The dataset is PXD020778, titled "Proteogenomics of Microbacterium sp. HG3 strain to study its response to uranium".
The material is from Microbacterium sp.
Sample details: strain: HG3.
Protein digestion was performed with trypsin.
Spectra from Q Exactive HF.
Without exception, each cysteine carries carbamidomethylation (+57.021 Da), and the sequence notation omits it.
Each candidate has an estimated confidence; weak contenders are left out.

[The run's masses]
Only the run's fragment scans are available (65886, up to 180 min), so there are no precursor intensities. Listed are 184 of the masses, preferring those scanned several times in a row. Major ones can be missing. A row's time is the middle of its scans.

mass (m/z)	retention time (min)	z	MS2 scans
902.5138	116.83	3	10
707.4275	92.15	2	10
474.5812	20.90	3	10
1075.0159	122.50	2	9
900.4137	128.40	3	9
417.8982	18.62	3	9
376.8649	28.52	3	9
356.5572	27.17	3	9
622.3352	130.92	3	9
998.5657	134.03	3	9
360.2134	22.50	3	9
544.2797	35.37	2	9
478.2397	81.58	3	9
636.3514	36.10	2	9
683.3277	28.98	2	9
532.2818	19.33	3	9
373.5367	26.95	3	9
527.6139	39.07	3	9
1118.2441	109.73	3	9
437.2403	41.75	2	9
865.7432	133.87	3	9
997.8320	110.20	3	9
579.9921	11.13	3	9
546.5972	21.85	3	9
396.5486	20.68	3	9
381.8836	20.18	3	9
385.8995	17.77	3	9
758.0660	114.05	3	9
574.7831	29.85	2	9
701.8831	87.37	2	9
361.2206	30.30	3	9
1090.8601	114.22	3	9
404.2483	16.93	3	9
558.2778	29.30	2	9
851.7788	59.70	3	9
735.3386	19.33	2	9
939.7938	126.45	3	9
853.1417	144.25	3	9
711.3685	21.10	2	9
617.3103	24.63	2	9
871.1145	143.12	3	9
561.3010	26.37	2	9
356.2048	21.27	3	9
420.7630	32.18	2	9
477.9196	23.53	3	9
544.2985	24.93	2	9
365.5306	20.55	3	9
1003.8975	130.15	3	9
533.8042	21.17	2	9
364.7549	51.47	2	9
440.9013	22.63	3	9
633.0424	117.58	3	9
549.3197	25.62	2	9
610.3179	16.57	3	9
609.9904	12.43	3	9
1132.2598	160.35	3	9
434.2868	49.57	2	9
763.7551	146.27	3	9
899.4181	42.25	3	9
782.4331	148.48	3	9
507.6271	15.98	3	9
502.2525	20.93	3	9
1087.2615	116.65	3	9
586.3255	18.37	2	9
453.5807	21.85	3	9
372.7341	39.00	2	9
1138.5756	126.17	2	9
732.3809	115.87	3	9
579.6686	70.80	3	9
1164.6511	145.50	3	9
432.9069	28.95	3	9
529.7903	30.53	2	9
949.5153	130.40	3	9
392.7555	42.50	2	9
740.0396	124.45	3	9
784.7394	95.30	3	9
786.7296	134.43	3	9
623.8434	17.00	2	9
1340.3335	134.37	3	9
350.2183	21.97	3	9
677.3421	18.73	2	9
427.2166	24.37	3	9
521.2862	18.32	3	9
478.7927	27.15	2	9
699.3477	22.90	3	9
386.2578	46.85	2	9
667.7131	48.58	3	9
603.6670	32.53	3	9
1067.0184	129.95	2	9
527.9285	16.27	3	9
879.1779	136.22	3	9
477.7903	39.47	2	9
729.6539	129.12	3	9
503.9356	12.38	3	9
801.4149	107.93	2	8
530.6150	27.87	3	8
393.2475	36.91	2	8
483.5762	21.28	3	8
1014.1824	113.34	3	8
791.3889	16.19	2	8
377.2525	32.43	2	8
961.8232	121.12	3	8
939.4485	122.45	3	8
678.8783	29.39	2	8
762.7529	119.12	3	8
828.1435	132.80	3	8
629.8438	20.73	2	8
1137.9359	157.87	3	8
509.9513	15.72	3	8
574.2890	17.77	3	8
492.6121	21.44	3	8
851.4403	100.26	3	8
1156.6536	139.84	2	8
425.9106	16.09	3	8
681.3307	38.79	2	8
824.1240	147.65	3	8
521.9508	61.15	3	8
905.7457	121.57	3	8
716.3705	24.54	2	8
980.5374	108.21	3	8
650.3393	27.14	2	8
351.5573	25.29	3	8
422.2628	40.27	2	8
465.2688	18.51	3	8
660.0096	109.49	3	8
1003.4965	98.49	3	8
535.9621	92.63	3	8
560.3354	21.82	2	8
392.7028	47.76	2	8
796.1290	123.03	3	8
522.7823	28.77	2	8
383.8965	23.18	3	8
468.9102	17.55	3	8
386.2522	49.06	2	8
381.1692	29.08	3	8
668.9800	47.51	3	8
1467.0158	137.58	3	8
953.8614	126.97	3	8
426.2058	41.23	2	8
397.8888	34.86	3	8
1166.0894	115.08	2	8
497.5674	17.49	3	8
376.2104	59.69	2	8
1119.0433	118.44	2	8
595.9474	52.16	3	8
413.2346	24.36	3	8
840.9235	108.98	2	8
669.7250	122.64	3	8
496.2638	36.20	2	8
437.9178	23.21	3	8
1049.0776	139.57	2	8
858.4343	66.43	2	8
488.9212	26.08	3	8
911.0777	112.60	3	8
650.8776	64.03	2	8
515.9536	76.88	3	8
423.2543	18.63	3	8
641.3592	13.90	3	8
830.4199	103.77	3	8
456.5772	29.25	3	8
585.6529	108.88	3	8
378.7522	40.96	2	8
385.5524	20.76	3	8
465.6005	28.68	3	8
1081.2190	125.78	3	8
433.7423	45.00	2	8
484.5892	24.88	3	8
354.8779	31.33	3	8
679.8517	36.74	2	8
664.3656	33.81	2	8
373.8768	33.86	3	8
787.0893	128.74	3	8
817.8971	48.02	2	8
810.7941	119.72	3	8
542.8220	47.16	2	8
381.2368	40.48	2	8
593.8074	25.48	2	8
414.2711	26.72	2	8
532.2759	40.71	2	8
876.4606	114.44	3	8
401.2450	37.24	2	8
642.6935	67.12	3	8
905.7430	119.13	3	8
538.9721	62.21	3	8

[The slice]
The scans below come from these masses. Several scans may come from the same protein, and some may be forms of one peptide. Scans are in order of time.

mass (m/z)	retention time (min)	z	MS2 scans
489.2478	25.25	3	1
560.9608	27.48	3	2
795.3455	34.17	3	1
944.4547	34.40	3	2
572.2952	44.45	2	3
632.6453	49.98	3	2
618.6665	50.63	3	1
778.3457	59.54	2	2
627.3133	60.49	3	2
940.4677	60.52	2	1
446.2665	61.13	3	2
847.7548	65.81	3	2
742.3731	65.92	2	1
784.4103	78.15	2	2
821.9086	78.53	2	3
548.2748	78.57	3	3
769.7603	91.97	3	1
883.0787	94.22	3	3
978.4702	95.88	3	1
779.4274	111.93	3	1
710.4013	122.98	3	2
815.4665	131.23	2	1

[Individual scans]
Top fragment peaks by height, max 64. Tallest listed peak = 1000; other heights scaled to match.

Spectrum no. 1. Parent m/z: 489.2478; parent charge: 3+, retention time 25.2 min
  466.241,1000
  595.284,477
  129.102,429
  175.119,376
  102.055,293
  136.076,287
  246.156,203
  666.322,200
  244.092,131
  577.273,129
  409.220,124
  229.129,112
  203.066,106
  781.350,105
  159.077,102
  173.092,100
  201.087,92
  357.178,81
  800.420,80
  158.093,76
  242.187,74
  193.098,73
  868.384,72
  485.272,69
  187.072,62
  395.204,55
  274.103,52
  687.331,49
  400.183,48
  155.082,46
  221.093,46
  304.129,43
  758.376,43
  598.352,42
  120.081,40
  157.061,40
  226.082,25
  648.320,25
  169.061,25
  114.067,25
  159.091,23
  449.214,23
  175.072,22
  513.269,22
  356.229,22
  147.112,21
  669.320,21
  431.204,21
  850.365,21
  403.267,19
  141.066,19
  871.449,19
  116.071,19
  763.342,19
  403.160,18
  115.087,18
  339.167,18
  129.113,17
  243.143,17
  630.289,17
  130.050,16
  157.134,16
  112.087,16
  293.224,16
Top candidate: LKNELSDAEGYAR, 95%
Annotated peaks: 102.055: Imm-E, 112.087: Imm-R-NH3, 129.113: Imm-R, 136.076: Imm-Y, 158.093: y1-NH3, 159.077: internal-DA-CO, 173.092: internal-AE-CO, 175.072: internal-SD-CO, 175.119: y1, 187.072: internal-DA, 193.098: internal-GY-CO, 201.087: internal-AE, 203.066: internal-SD, 221.093: internal-GY, 226.082: internal-NE-H2O, 229.129: y2-NH3, 242.187: b2, 243.143: b4++, 244.092: internal-NE, 246.156: y2, 274.103: internal-SDA, 339.167: internal-NEL-H2O, 356.229: b3, 357.178: internal-NEL, 409.220: y3, 449.214: y4-NH3, 466.241: y4, 485.272: b4, 577.273: y5-H2O, 595.284: y5, 598.352: b5, 666.322: y6, 763.342: y7-H2O, 781.350: y7, 800.420: b7, 850.365: y8-H2O, 868.384: y8, 871.449: b8

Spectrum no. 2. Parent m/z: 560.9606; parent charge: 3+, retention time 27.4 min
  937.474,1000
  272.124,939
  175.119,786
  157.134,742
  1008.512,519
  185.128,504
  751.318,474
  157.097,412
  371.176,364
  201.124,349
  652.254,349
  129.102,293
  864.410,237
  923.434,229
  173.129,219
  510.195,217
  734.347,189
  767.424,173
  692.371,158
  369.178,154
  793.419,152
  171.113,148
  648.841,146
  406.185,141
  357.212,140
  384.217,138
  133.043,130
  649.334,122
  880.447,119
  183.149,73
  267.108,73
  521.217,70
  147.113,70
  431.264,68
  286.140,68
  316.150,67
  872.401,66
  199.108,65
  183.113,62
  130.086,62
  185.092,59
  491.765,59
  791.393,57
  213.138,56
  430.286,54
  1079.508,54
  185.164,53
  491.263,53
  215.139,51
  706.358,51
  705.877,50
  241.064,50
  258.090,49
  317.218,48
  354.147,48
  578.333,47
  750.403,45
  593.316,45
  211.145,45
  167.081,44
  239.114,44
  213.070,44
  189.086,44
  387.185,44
Top candidate: VGDLTVDVDAHEVRR, 99%
Protein: DNA-binding response regulator MtrA (mtrA, A0A4Y4B8L0, Microbacterium maritypicum)
Annotated peaks: 129.102: a2, 157.097: b2, 175.119: y1, 272.124: b3, 286.140: internal-GDL, 316.150: internal-TVD, 384.217: y6++, 387.185: internal-GDLT, 430.286: y3, 491.263: y8++, 491.765: y8++ iso1, 648.841: y11++, 750.403: y6-NH3, 767.424: y6, 791.393: y14++, 1079.508: y9-NH3
Likely co-fragmented peptide: IAGSTNFNGIK (2+, m/z 561.30): 147.113: y1, 185.128: b2, 317.218: y3, 431.264: y4, 578.333: y5, 692.371: y6, 793.419: y7, 880.447: y8, 937.474: y9, 1008.512: y10

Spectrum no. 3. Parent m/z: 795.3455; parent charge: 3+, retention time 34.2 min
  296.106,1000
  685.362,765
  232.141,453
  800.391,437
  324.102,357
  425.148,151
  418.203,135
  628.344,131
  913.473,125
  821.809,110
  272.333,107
Top candidate: CYTGPSGSKDECELDGPIADGR, 90%
Annotated peaks: 232.141: y2, 296.106: a2, 324.102: b2, 418.203: y4, 425.148: b3, 628.344: y6, 685.362: y7, 800.391: y8, 913.473: y9

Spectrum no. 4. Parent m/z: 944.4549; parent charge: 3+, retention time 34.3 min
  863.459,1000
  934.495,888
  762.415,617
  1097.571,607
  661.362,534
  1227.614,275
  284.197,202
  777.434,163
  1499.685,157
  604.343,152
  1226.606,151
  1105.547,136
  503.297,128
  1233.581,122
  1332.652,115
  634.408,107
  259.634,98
Top candidate: AVIAEHRPDDEVSGEEYATTGTGSALR, 90%
Annotated peaks: 284.197: b3, 503.297: y5, 604.343: y6, 661.362: y7, 762.415: y8, 777.434: b7, 863.459: y9, 934.495: y10, 1097.571: y11, 1226.606: y12, 1233.581: b11, 1332.652: b12, 1499.685: y15

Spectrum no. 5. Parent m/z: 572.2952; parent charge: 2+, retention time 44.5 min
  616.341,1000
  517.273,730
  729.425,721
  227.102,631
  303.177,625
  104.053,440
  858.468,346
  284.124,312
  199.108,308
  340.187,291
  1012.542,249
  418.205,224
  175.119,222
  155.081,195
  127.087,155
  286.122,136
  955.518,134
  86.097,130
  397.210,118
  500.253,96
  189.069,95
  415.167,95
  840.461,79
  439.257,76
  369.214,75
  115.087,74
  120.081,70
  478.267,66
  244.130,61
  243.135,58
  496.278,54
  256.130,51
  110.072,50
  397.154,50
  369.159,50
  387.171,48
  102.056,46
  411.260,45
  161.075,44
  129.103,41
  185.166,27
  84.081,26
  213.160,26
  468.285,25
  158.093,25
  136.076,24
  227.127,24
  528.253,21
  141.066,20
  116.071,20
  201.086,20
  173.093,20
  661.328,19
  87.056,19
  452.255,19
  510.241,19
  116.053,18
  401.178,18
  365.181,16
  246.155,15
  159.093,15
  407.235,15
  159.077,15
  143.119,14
Top candidate: MGPELVVDGAR, 99%
Annotated peaks: 86.097: Imm-L/I, 102.056: Imm-E, 104.053: Imm-M, 127.087: internal-GP-CO, 155.081: internal-GP, 158.093: y1-NH3, 161.075: a2, 175.119: y1, 185.166: internal-LV-CO, 189.069: b2, 199.108: internal-PE-CO, 213.160: internal-LV, 227.102: internal-PE, 243.135: internal-EL, 246.155: y2, 284.124: internal-GPE, 286.122: b3, 303.177: y3, 340.187: internal-PEL, 387.171: a4, 397.154: b4-H2O, 397.210: internal-GPEL, 401.178: y4-NH3, 415.167: b4, 418.205: y4, 439.257: internal-PELV, 478.267: y9++, 500.253: a5, 510.241: b5-H2O, 517.273: y5, 528.253: b5, 616.341: y6, 729.425: y7, 840.461: y8-H2O, 858.468: y8, 955.518: y9, 1012.542: y10

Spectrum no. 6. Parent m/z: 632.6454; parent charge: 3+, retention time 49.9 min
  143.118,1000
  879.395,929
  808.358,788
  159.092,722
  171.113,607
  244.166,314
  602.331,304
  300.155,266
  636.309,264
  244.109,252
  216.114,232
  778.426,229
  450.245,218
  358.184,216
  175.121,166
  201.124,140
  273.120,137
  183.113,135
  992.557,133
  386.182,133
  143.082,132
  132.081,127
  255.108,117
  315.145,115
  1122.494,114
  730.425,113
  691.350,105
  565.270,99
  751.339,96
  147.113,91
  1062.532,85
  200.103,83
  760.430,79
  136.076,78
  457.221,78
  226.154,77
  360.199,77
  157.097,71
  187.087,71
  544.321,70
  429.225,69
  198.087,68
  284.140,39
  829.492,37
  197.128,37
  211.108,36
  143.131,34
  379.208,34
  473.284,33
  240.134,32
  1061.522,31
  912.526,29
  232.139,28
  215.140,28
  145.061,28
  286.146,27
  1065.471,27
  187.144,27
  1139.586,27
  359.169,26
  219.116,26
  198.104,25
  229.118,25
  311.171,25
Top candidate: GLEVGADDYM(+15.99)VKPFNPK, 99%
Protein: DNA-binding response regulator MtrA (mtrA, A0A4Y4B8L0, Microbacterium maritypicum)
Annotated peaks: 136.076: Imm-Y, 143.118: a2, 147.113: y1, 171.113: b2, 226.154: y2-H2O, 244.166: y2, 300.155: b3, 359.169: internal-PFN, 602.331: y5, 730.425: y6, 829.492: y7, 912.526: y8-CH4SO, 1139.586: y9
Likely co-fragmented peptide: AAGWAGDADAFGR (2+, m/z 632.79): 143.082: b2, 175.121: y1, 200.103: b3, 232.139: y2, 379.208: y3, 386.182: b4, 450.245: y4, 457.221: b5, 565.270: y5, 636.309: y6, 751.339: y7, 808.358: y8, 879.395: y9, 1065.471: y10, 1122.494: y11

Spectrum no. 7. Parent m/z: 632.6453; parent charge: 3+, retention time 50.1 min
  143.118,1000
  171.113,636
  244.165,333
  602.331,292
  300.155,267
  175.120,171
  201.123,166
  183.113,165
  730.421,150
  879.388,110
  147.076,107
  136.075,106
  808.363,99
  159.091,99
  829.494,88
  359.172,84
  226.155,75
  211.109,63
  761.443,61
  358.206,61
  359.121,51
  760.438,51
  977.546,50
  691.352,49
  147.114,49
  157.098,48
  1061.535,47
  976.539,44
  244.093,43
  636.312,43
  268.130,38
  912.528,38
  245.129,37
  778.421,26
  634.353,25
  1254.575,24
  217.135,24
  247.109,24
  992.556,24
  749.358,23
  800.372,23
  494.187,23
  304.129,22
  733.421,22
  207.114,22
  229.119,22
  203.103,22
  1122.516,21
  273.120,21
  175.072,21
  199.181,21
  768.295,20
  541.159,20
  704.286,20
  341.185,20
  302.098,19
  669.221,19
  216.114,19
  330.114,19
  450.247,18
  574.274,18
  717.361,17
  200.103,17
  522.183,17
The same precursor as scan 6 and at about the same time. Shared peaks include scan 6's b2, b3, y1, y2, y5, y6 and y7.
Top candidate: GLEVGADDYM(+15.99)VKPFNPK, 99%
Protein: DNA-binding response regulator MtrA (mtrA, A0A4Y4B8L0, Microbacterium maritypicum)
Annotated peaks: 136.075: Imm-Y, 143.118: a2, 147.114: y1, 157.098: internal-VG, 171.113: b2, 201.123: internal-EV-CO, 211.109: internal-EV-H2O, 217.135: internal-PF-CO, 226.155: y2-H2O, 229.119: internal-EV, 244.093: internal-GAD, 244.165: y2, 245.129: internal-PF, 247.109: internal-M(+15.99)V, 300.155: b3, 302.098: internal-ADD, 341.185: y3-NH3, 358.206: y3, 359.121: internal-GADD, 359.172: internal-PFN, 541.159: internal-DDYM(+15.99), 602.331: y5, 717.361: y13-CH4SO++, 730.421: y6, 749.358: y13++, 829.494: y7, 912.528: y8-CH4SO, 976.539: y8, 977.546: y8 iso1
Likely co-fragmented peptide: AAGWAGDADAFGR (2+, m/z 632.79): 175.120: y1, 200.103: b3, 450.247: y4, 636.312: y6, 808.363: y8

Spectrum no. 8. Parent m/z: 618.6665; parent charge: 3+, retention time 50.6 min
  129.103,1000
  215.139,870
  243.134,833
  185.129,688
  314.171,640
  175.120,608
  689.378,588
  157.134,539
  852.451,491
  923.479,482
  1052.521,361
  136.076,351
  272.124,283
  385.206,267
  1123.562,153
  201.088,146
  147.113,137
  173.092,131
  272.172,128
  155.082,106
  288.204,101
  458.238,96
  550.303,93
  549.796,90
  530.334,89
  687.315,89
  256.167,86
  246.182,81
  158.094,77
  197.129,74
Top candidate: LEAAIAADPEARDEILR as its M+1 isotope, 99%
Annotated peaks: 157.134: internal-AI-CO, 158.094: y1-NH3, 173.092: internal-EA-CO, 175.120: y1, 185.129: internal-AI, 201.088: internal-EA, 215.139: a2, 243.134: b2, 256.167: internal-AAI, 272.124: internal-EAA, 288.204: y2, 314.171: b3, 385.206: b4, 530.334: y4, 549.796: y9++, 550.303: y9++ iso1, 852.451: b9, 1052.521: b11

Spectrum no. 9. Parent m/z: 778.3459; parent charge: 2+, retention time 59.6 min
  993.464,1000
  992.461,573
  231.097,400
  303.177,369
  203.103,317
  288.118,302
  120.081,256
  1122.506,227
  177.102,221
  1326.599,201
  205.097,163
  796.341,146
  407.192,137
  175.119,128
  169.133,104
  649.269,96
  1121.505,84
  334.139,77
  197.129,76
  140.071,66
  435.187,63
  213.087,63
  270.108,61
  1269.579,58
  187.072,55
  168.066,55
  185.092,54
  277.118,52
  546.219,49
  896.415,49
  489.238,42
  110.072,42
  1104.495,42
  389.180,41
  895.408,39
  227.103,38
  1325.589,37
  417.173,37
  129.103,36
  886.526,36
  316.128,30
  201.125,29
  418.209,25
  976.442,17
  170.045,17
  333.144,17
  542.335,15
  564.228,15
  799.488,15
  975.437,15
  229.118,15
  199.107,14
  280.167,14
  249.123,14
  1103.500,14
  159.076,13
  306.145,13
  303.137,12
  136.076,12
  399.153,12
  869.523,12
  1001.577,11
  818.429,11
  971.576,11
Top candidate: TEGFEPVFCADGAR, 99%
Protein: DNA-binding response regulator MtrA (mtrA, A0A4Y4B8L0, Microbacterium maritypicum)
Annotated peaks: 120.081: Imm-F, 159.076: internal-EG-CO, 169.133: internal-PV-CO, 175.119: y1, 177.102: internal-GF-CO, 187.072: internal-EG, 197.129: internal-PV, 199.107: internal-EP-CO, 203.103: a2, 205.097: internal-GF, 213.087: b2-H2O, 227.103: internal-EP, 231.097: b2, 249.123: internal-FE-CO, 270.108: b3-H2O, 277.118: internal-FE, 288.118: b3, 303.177: y3, 316.128: internal-EGF-H2O, 334.139: internal-EGF, 407.192: a4, 417.173: b4-H2O, 418.209: y4, 435.187: b4, 489.238: y5, 546.219: b5-H2O, 564.228: b5, 649.269: y6, 796.341: y7, 895.408: y8, 975.437: y9-NH3, 976.442: y9-NH3 iso1, 992.461: y9, 1103.500: y10-H2O, 1121.505: y10, 1325.589: y12

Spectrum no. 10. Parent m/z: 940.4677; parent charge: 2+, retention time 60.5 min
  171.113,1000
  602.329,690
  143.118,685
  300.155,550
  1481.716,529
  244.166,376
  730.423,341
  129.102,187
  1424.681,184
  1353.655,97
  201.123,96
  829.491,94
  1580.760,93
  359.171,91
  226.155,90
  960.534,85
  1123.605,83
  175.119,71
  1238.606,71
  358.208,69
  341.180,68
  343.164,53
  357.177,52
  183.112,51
Against scan 7, the neutral mass is about 15.99 Da lighter. Shared peaks include scan 7's b2, b3, y2, y3, y5, y6 and y7. Shifted by that mass: scan 7's y8 to 960.534.
Top candidate: GLEVGADDYMVKPFNPK, 99%
Protein: DNA-binding response regulator MtrA (mtrA, A0A4Y4B8L0, Microbacterium maritypicum)
Annotated peaks: 129.102: y1-H2O, 143.118: a2, 171.113: b2, 226.155: y2-H2O, 244.166: y2, 300.155: b3, 341.180: y3-NH3, 343.164: internal-VGAD, 357.177: internal-EVGA, 358.208: y3, 359.171: internal-PFN, 602.329: y5, 730.423: y6, 829.491: y7, 960.534: y8, 1123.605: y9, 1238.606: y10, 1353.655: y11, 1424.681: y12, 1481.716: y13, 1580.760: y14

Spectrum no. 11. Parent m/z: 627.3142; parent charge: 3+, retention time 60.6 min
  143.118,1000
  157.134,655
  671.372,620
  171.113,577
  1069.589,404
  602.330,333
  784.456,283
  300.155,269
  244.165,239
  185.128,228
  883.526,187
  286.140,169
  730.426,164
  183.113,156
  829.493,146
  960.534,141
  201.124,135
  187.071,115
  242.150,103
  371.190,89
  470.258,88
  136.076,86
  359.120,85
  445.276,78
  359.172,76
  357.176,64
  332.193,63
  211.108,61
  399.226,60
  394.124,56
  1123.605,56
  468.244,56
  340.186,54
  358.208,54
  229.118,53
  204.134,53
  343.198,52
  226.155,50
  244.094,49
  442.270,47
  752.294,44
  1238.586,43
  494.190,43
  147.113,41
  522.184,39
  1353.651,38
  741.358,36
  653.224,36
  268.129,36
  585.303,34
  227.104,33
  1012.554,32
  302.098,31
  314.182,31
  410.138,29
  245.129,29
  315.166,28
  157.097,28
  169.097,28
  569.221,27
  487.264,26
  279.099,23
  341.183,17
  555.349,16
Same neutral mass as scan 10, at another charge and at about the same time. Shared peaks include scan 10's y2, y3, y5, y6, y7, y8, y9 and y11.
Top candidate: GLEVGADDYMVKPFNPK, 99%
Protein: DNA-binding response regulator MtrA (mtrA, A0A4Y4B8L0, Microbacterium maritypicum)
Annotated peaks: 136.076: Imm-Y, 143.118: a2, 147.113: y1, 157.097: internal-VG, 171.113: b2, 187.071: internal-AD, 201.124: internal-EV-CO, 211.108: internal-EV-H2O, 226.155: y2-H2O, 229.118: internal-EV, 244.094: internal-GAD, 244.165: y2, 245.129: internal-PF, 268.129: internal-EVG-H2O, 279.099: internal-DY, 286.140: internal-EVG, 300.155: b3, 302.098: internal-ADD, 341.183: y3-NH3, 357.176: internal-EVGA, 358.208: y3, 359.120: internal-GADD, 359.172: internal-PFN, 394.124: internal-DDY, 399.226: b4, 410.138: internal-DYM, 487.264: y4-H2O, 585.303: y5-NH3, 602.330: y5, 730.426: y6, 741.358: y13++, 829.493: y7, 960.534: y8, 1123.605: y9, 1353.651: y11
Likely co-fragmented peptide: AIGEVLPELQGK (2+, m/z 627.36): 185.128: b2, 204.134: y2, 242.150: b3, 332.193: y3, 371.190: b4, 445.276: y4, 470.258: b5, 671.372: y6, 784.456: y7, 883.526: y8, 1069.589: y10

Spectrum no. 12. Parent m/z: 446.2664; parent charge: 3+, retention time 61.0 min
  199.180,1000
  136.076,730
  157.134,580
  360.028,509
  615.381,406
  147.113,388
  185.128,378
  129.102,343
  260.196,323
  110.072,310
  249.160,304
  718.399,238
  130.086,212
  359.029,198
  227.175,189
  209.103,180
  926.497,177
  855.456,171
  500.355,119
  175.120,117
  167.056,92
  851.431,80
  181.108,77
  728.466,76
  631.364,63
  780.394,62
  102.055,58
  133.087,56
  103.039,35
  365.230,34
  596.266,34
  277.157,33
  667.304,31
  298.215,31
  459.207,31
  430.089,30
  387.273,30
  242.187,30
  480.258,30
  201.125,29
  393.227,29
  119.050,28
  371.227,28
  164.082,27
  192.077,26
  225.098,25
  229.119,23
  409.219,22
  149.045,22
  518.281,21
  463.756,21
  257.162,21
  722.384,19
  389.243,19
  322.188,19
Top candidate: LLAIAHSLEELK, 99%
Protein: Thymidine kinase (MLI01_04910, A0A4Y4B1W7, Microbacterium maritypicum)
Annotated peaks: 102.055: Imm-E, 110.072: Imm-H, 129.102: y1-H2O, 130.086: y1-NH3, 147.113: y1, 199.180: a2, 227.175: b2, 242.187: y2-H2O, 260.196: y2, 298.215: b3, 322.188: internal-IAH, 371.227: y3-H2O, 389.243: y3, 393.227: internal-AIAH, 409.219: internal-IAHS, 459.207: internal-SLEE, 463.756: y8++, 518.281: y4, 631.364: y5, 718.399: y6, 855.456: y7, 926.497: y8
Likely co-fragmented peptide: YLDLIVR (2+, m/z 446.27): 175.120: y1, 277.157: b2, 387.273: y3, 500.355: y4, 615.381: y5, 728.466: y6

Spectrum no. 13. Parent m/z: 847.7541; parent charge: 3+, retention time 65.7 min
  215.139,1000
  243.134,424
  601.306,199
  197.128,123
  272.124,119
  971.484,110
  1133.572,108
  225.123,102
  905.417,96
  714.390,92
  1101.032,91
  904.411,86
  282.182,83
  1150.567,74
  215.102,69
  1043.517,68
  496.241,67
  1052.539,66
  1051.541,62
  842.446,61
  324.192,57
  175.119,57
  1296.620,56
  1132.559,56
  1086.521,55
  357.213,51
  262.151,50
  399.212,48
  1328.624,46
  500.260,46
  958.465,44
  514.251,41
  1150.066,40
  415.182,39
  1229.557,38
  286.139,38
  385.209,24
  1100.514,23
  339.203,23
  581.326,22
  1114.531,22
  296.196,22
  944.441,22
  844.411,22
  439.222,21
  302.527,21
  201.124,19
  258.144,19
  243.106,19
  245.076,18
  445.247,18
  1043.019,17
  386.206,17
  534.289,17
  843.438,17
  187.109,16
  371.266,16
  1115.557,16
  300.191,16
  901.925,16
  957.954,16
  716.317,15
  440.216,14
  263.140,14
Top candidate: EIVDGIIDSRDEIDEQITTHSR, 99%
Protein: Transcription antitermination protein NusB (nusB, A0AAJ6ARH0, Microbacterium maritypicum)
Annotated peaks: 175.119: y1, 187.109: internal-VD-CO, 215.102: internal-VD, 215.139: a2, 225.123: b2-H2O, 243.134: b2, 245.076: internal-DE, 262.151: y2, 272.124: internal-VDG, 286.139: internal-DGI, 324.192: b3-H2O, 385.209: internal-IVDG, 399.212: y3, 439.222: b4-H2O, 496.241: b5-H2O, 500.260: y4, 514.251: b5, 601.306: y5, 714.390: y6, 842.446: y7, 905.417: b16-H2O++, 957.954: y16++, 971.484: y8, 1043.019: y18++, 1086.521: y9, 1100.514: y19++, 1150.066: y20++, 1150.567: y20++ iso1, 1328.624: y11

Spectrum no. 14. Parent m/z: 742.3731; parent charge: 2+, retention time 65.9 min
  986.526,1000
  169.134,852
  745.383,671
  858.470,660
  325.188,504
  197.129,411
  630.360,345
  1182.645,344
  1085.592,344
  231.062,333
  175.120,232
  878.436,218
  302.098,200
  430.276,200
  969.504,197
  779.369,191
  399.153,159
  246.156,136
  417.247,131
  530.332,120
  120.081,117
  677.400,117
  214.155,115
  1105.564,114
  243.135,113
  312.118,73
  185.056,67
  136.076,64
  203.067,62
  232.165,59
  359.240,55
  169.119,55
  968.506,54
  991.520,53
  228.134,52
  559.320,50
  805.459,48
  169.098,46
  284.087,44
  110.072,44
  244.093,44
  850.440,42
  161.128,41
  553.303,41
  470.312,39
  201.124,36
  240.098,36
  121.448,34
Top candidate: DDAPVQLDAEALAR, 99%
Annotated peaks: 169.098: internal-AP, 169.134: internal-PV-CO, 175.120: y1, 197.129: internal-PV, 203.067: a2, 228.134: internal-VQ, 231.062: b2, 246.156: y2, 284.087: b3-H2O, 302.098: b3, 325.188: internal-PVQ, 359.240: y3, 399.153: b4, 430.276: y4, 559.320: y5, 630.360: y6, 745.383: y7, 858.470: y8, 968.506: y9-H2O, 969.504: y9-NH3, 986.526: y9, 1085.592: y10, 1182.645: y11

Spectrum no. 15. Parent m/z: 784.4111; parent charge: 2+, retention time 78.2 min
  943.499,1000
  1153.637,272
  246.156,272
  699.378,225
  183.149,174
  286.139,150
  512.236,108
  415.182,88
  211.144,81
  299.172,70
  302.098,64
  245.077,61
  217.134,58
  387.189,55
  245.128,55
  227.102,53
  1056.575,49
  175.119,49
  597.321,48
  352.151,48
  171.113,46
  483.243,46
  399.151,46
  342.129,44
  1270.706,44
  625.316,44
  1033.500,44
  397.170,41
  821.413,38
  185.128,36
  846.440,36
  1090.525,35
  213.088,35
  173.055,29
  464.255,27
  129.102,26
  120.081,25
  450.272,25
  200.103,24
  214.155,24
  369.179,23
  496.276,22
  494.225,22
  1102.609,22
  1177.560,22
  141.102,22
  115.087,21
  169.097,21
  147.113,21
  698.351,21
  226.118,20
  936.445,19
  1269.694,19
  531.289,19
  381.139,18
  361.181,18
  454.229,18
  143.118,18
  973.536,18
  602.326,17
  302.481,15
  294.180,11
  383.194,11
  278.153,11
Top candidate: IGDEPIPFPAGIDAR, 99%
Protein: Uncharacterized protein (NMQ05_15635, A0ACD4B4L3, Microbacterium maritypicum)
Annotated peaks: 120.081: Imm-F, 141.102: internal-PA-CO, 143.118: a2, 169.097: internal-PA, 171.113: b2, 173.055: internal-GD, 175.119: y1, 183.149: internal-PI-CO, 211.144: internal-PI, 217.134: internal-PF-CO, 226.118: internal-PAG, 227.102: internal-EP, 245.077: internal-DE, 245.128: internal-PF, 246.156: y2, 286.139: b3, 302.098: internal-GDE, 342.129: internal-DEP, 361.181: y3, 387.189: a4, 397.170: b4-H2O, 399.151: internal-GDEP, 415.182: b4, 454.229: internal-PAGID, 494.225: b5-H2O, 512.236: b5, 531.289: y5, 597.321: a6, 602.326: y6, 625.316: b6, 699.378: y7, 846.440: y8, 943.499: y9, 1056.575: y10, 1153.637: y11

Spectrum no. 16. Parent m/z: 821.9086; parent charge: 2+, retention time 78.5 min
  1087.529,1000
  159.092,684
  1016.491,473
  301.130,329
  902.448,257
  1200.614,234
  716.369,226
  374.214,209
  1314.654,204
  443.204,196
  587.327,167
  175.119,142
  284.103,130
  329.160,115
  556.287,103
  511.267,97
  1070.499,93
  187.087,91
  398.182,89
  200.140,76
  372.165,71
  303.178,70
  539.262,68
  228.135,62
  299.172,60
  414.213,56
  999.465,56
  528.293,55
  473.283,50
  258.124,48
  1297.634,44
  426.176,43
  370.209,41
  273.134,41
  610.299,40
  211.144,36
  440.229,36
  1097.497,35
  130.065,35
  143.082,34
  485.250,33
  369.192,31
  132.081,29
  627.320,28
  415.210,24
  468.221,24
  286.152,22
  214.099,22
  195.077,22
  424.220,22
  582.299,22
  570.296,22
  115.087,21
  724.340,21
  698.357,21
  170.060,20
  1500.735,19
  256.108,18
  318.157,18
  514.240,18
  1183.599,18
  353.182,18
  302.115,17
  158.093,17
Top candidate: AAWNIANWENVAQR, 99%
Protein: Superoxide dismutase (NMQ05_07460, A0ACD4B9N3, Microbacterium maritypicum)
Annotated peaks: 115.087: a2, 143.082: b2, 158.093: y1-NH3, 159.092: Imm-W, 175.119: y1, 200.140: internal-NI-CO, 228.135: internal-NI, 258.124: internal-AW, 273.134: internal-WN-CO, 286.152: y2-NH3, 299.172: internal-NIA, 301.130: internal-WN, 303.178: y2, 329.160: b3, 372.165: internal-AWN, 374.214: y3, 414.213: internal-WNI, 415.210: a4, 426.176: b4-NH3, 443.204: b4, 473.283: y4, 485.250: internal-AWNI, 528.293: a5, 539.262: b5-NH3, 556.287: b5, 570.296: y5-NH3, 587.327: y5, 610.299: b6-NH3, 627.320: b6, 698.357: y6-H2O, 716.369: y6, 724.340: b7-NH3, 902.448: y7, 999.465: y8-NH3, 1016.491: y8, 1070.499: y9-NH3, 1087.529: y9, 1200.614: y10, 1297.634: y11-NH3, 1314.654: y11, 1500.735: y12

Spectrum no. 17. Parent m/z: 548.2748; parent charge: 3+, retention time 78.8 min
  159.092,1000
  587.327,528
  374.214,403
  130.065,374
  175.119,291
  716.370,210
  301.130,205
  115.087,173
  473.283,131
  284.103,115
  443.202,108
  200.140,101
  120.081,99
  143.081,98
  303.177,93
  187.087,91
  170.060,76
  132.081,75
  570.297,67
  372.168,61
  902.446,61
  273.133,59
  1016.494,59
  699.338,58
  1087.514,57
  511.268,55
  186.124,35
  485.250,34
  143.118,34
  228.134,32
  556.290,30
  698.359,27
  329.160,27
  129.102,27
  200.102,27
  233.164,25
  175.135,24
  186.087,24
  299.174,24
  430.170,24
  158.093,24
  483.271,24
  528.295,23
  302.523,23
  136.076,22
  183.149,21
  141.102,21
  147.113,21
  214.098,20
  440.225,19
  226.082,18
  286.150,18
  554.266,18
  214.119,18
The same neutral mass as scan 16, at another charge and at about the same time. Recurring here: that scan's y1, y2, y3, y4, y5, y6, y7 and y8.
Top candidate: AAWNIANWENVAQR, 99%
Protein: Superoxide dismutase (NMQ05_07460, A0ACD4B9N3, Microbacterium maritypicum)
Annotated peaks: 115.087: a2, 143.081: b2, 158.093: y1-NH3, 159.092: Imm-W, 175.119: y1, 186.087: internal-AN, 186.124: internal-NV-CO, 200.102: internal-AQ, 200.140: internal-NI-CO, 214.119: internal-NV, 228.134: internal-NI, 273.133: internal-WN-CO, 286.150: y2-NH3, 299.174: internal-NIA, 301.130: internal-WN, 303.177: y2, 329.160: b3, 372.168: internal-AWN, 374.214: y3, 430.170: internal-NWE, 443.202: b4, 473.283: y4, 485.250: internal-AWNI, 528.295: a5, 556.290: b5, 570.297: y5-NH3, 587.327: y5, 698.359: y6-H2O, 699.338: y6-NH3, 716.370: y6, 902.446: y7, 1016.494: y8

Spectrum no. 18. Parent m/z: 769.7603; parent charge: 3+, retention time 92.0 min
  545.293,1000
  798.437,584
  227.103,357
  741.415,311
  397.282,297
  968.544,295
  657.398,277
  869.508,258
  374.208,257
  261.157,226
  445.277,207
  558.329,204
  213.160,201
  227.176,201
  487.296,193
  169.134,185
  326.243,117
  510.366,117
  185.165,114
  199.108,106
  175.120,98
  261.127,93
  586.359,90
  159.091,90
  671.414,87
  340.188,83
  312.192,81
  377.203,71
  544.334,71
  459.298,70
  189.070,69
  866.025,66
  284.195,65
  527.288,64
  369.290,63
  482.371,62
Top candidate: IVVGTSAGLAPEIMGLGPVPATEK, 90%
Annotated peaks: 185.165: a2, 189.070: internal-MG, 199.108: internal-PE-CO, 213.160: b2, 227.103: internal-PE, 340.188: internal-PEI, 377.203: y3, 527.288: y5-H2O, 545.293: y5, 741.415: y7, 798.437: y8, 869.508: b10, 968.544: y10

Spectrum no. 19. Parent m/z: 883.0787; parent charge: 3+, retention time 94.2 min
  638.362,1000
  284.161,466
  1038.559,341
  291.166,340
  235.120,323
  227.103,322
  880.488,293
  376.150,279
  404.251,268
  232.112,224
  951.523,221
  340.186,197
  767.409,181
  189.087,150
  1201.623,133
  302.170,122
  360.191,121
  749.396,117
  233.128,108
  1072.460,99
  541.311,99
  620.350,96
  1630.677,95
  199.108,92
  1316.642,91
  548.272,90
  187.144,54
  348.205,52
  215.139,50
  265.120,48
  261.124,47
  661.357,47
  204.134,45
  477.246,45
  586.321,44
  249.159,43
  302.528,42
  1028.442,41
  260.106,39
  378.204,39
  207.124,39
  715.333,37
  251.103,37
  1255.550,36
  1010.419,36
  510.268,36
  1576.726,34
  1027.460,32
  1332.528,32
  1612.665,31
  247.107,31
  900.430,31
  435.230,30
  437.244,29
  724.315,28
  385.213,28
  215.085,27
Top candidate: not identified

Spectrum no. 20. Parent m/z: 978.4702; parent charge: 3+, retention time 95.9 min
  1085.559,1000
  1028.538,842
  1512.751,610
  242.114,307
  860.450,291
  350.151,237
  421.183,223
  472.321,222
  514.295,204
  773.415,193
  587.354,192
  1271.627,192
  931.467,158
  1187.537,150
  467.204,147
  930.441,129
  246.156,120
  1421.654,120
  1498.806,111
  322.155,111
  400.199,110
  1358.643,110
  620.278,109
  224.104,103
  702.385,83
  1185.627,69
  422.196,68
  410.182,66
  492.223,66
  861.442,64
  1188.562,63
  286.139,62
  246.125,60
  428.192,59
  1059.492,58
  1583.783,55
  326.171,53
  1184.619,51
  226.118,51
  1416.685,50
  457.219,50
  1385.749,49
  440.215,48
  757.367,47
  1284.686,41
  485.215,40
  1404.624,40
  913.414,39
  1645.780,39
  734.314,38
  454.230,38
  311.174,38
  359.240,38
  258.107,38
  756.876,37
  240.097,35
Top candidate: YWAAQGGPVEQYAPGSWGPASADDLLAR, 99%
Annotated peaks: 224.104: internal-PGS-H2O, 226.118: internal-APG, 240.097: internal-EQ-H2O, 242.114: internal-PGS, 246.156: y2, 258.107: internal-EQ, 311.174: internal-GGPV, 322.155: a2, 326.171: internal-PVE, 350.151: b2, 359.240: y3, 421.183: b3, 428.192: internal-PGSW, 454.230: internal-PVEQ, 457.219: internal-WAAQ, 472.321: y4, 485.215: internal-PGSWG, 492.223: b4, 587.354: y5, 620.278: b5, 702.385: y6, 734.314: b7, 756.876: y15++, 773.415: y7, 860.450: y8, 913.414: b9-NH3, 930.441: b9, 931.467: y9, 1028.538: y10, 1059.492: b10, 1085.559: y11, 1187.537: b11, 1271.627: y12, 1358.643: y13, 1404.624: b13-NH3, 1421.654: b13, 1512.751: y15, 1583.783: y16

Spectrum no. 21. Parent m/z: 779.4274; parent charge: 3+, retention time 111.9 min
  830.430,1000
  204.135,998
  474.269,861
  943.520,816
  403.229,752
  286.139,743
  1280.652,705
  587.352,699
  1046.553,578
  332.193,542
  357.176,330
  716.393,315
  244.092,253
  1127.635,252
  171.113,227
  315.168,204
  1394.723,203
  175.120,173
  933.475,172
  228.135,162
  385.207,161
Top candidate: GIDVGAKYEIYAIINELAAQGK, 90%
Annotated peaks: 171.113: b2, 204.135: y2, 228.135: internal-IN, 244.092: internal-NE, 286.139: b3, 315.168: y3-NH3, 332.193: y3, 357.176: internal-INE, 385.207: b4, 403.229: y4, 474.269: y5, 587.352: y6, 716.393: y7, 830.430: y8, 933.475: b9, 943.520: y9, 1046.553: b10, 1127.635: y11, 1280.652: b12

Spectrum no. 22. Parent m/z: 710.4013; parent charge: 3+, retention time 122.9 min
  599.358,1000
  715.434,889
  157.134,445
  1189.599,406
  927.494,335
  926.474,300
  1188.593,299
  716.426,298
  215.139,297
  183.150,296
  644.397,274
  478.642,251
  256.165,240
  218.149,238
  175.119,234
Top candidate: RIDLTPTEFDLLAALLEAK, 90%
Annotated peaks: 215.139: internal-LT, 218.149: y2, 256.165: internal-LAA, 644.397: y6, 715.434: y7, 1188.593: b10, 1189.599: b10 iso1

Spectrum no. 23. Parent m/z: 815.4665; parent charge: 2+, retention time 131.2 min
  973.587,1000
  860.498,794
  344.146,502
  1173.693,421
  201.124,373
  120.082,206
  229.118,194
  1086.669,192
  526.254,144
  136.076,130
Top candidate: VEDLSIIGTVMLALR, 90%
Annotated peaks: 201.124: a2, 229.118: b2, 344.146: b3, 526.254: b5-H2O, 860.498: y8, 973.587: y9, 1086.669: y10, 1173.693: y11

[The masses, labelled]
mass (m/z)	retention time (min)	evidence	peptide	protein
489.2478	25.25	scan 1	LKNELSDAEGYAR	-
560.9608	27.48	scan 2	VGDLTVDVDAHEVRR	mtrA
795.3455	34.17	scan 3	CYTGPSGSKDECELDGPIADGR	-
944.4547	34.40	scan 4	AVIAEHRPDDEVSGEEYATTGTGSALR	-
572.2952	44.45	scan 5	MGPELVVDGAR	-
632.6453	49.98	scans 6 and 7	GLEVGADDYM(+15.99)VKPFNPK	mtrA
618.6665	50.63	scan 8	LEAAIAADPEARDEILR as its M+1 isotope	-
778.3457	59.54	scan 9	TEGFEPVFCADGAR	mtrA
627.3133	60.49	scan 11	GLEVGADDYMVKPFNPK	mtrA
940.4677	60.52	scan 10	GLEVGADDYMVKPFNPK	mtrA
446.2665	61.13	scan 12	LLAIAHSLEELK	Thymidine kinase (A0A4Y4B1W7)
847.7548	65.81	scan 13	EIVDGIIDSRDEIDEQITTHSR	nusB
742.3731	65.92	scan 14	DDAPVQLDAEALAR	-
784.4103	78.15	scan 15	IGDEPIPFPAGIDAR	Uncharacterized protein (A0ACD4B4L3)
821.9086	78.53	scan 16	AAWNIANWENVAQR	Superoxide dismutase (A0ACD4B9N3)
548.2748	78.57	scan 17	AAWNIANWENVAQR	Superoxide dismutase (A0ACD4B9N3)
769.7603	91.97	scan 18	IVVGTSAGLAPEIMGLGPVPATEK	-
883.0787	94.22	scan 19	no label	-
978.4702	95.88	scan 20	YWAAQGGPVEQYAPGSWGPASADDLLAR	-
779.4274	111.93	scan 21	GIDVGAKYEIYAIINELAAQGK	-
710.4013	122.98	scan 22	RIDLTPTEFDLLAALLEAK	-
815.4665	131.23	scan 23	VEDLSIIGTVMLALR	-

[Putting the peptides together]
- Scans 2, 6, 7, 9, 10 and 11: 3 peptides of DNA-binding response regulator MtrA (mtrA, A0A4Y4B8L0, Microbacterium maritypicum). These scans cover residues 24-37, 91-107 and 130-144 of its 226 residues.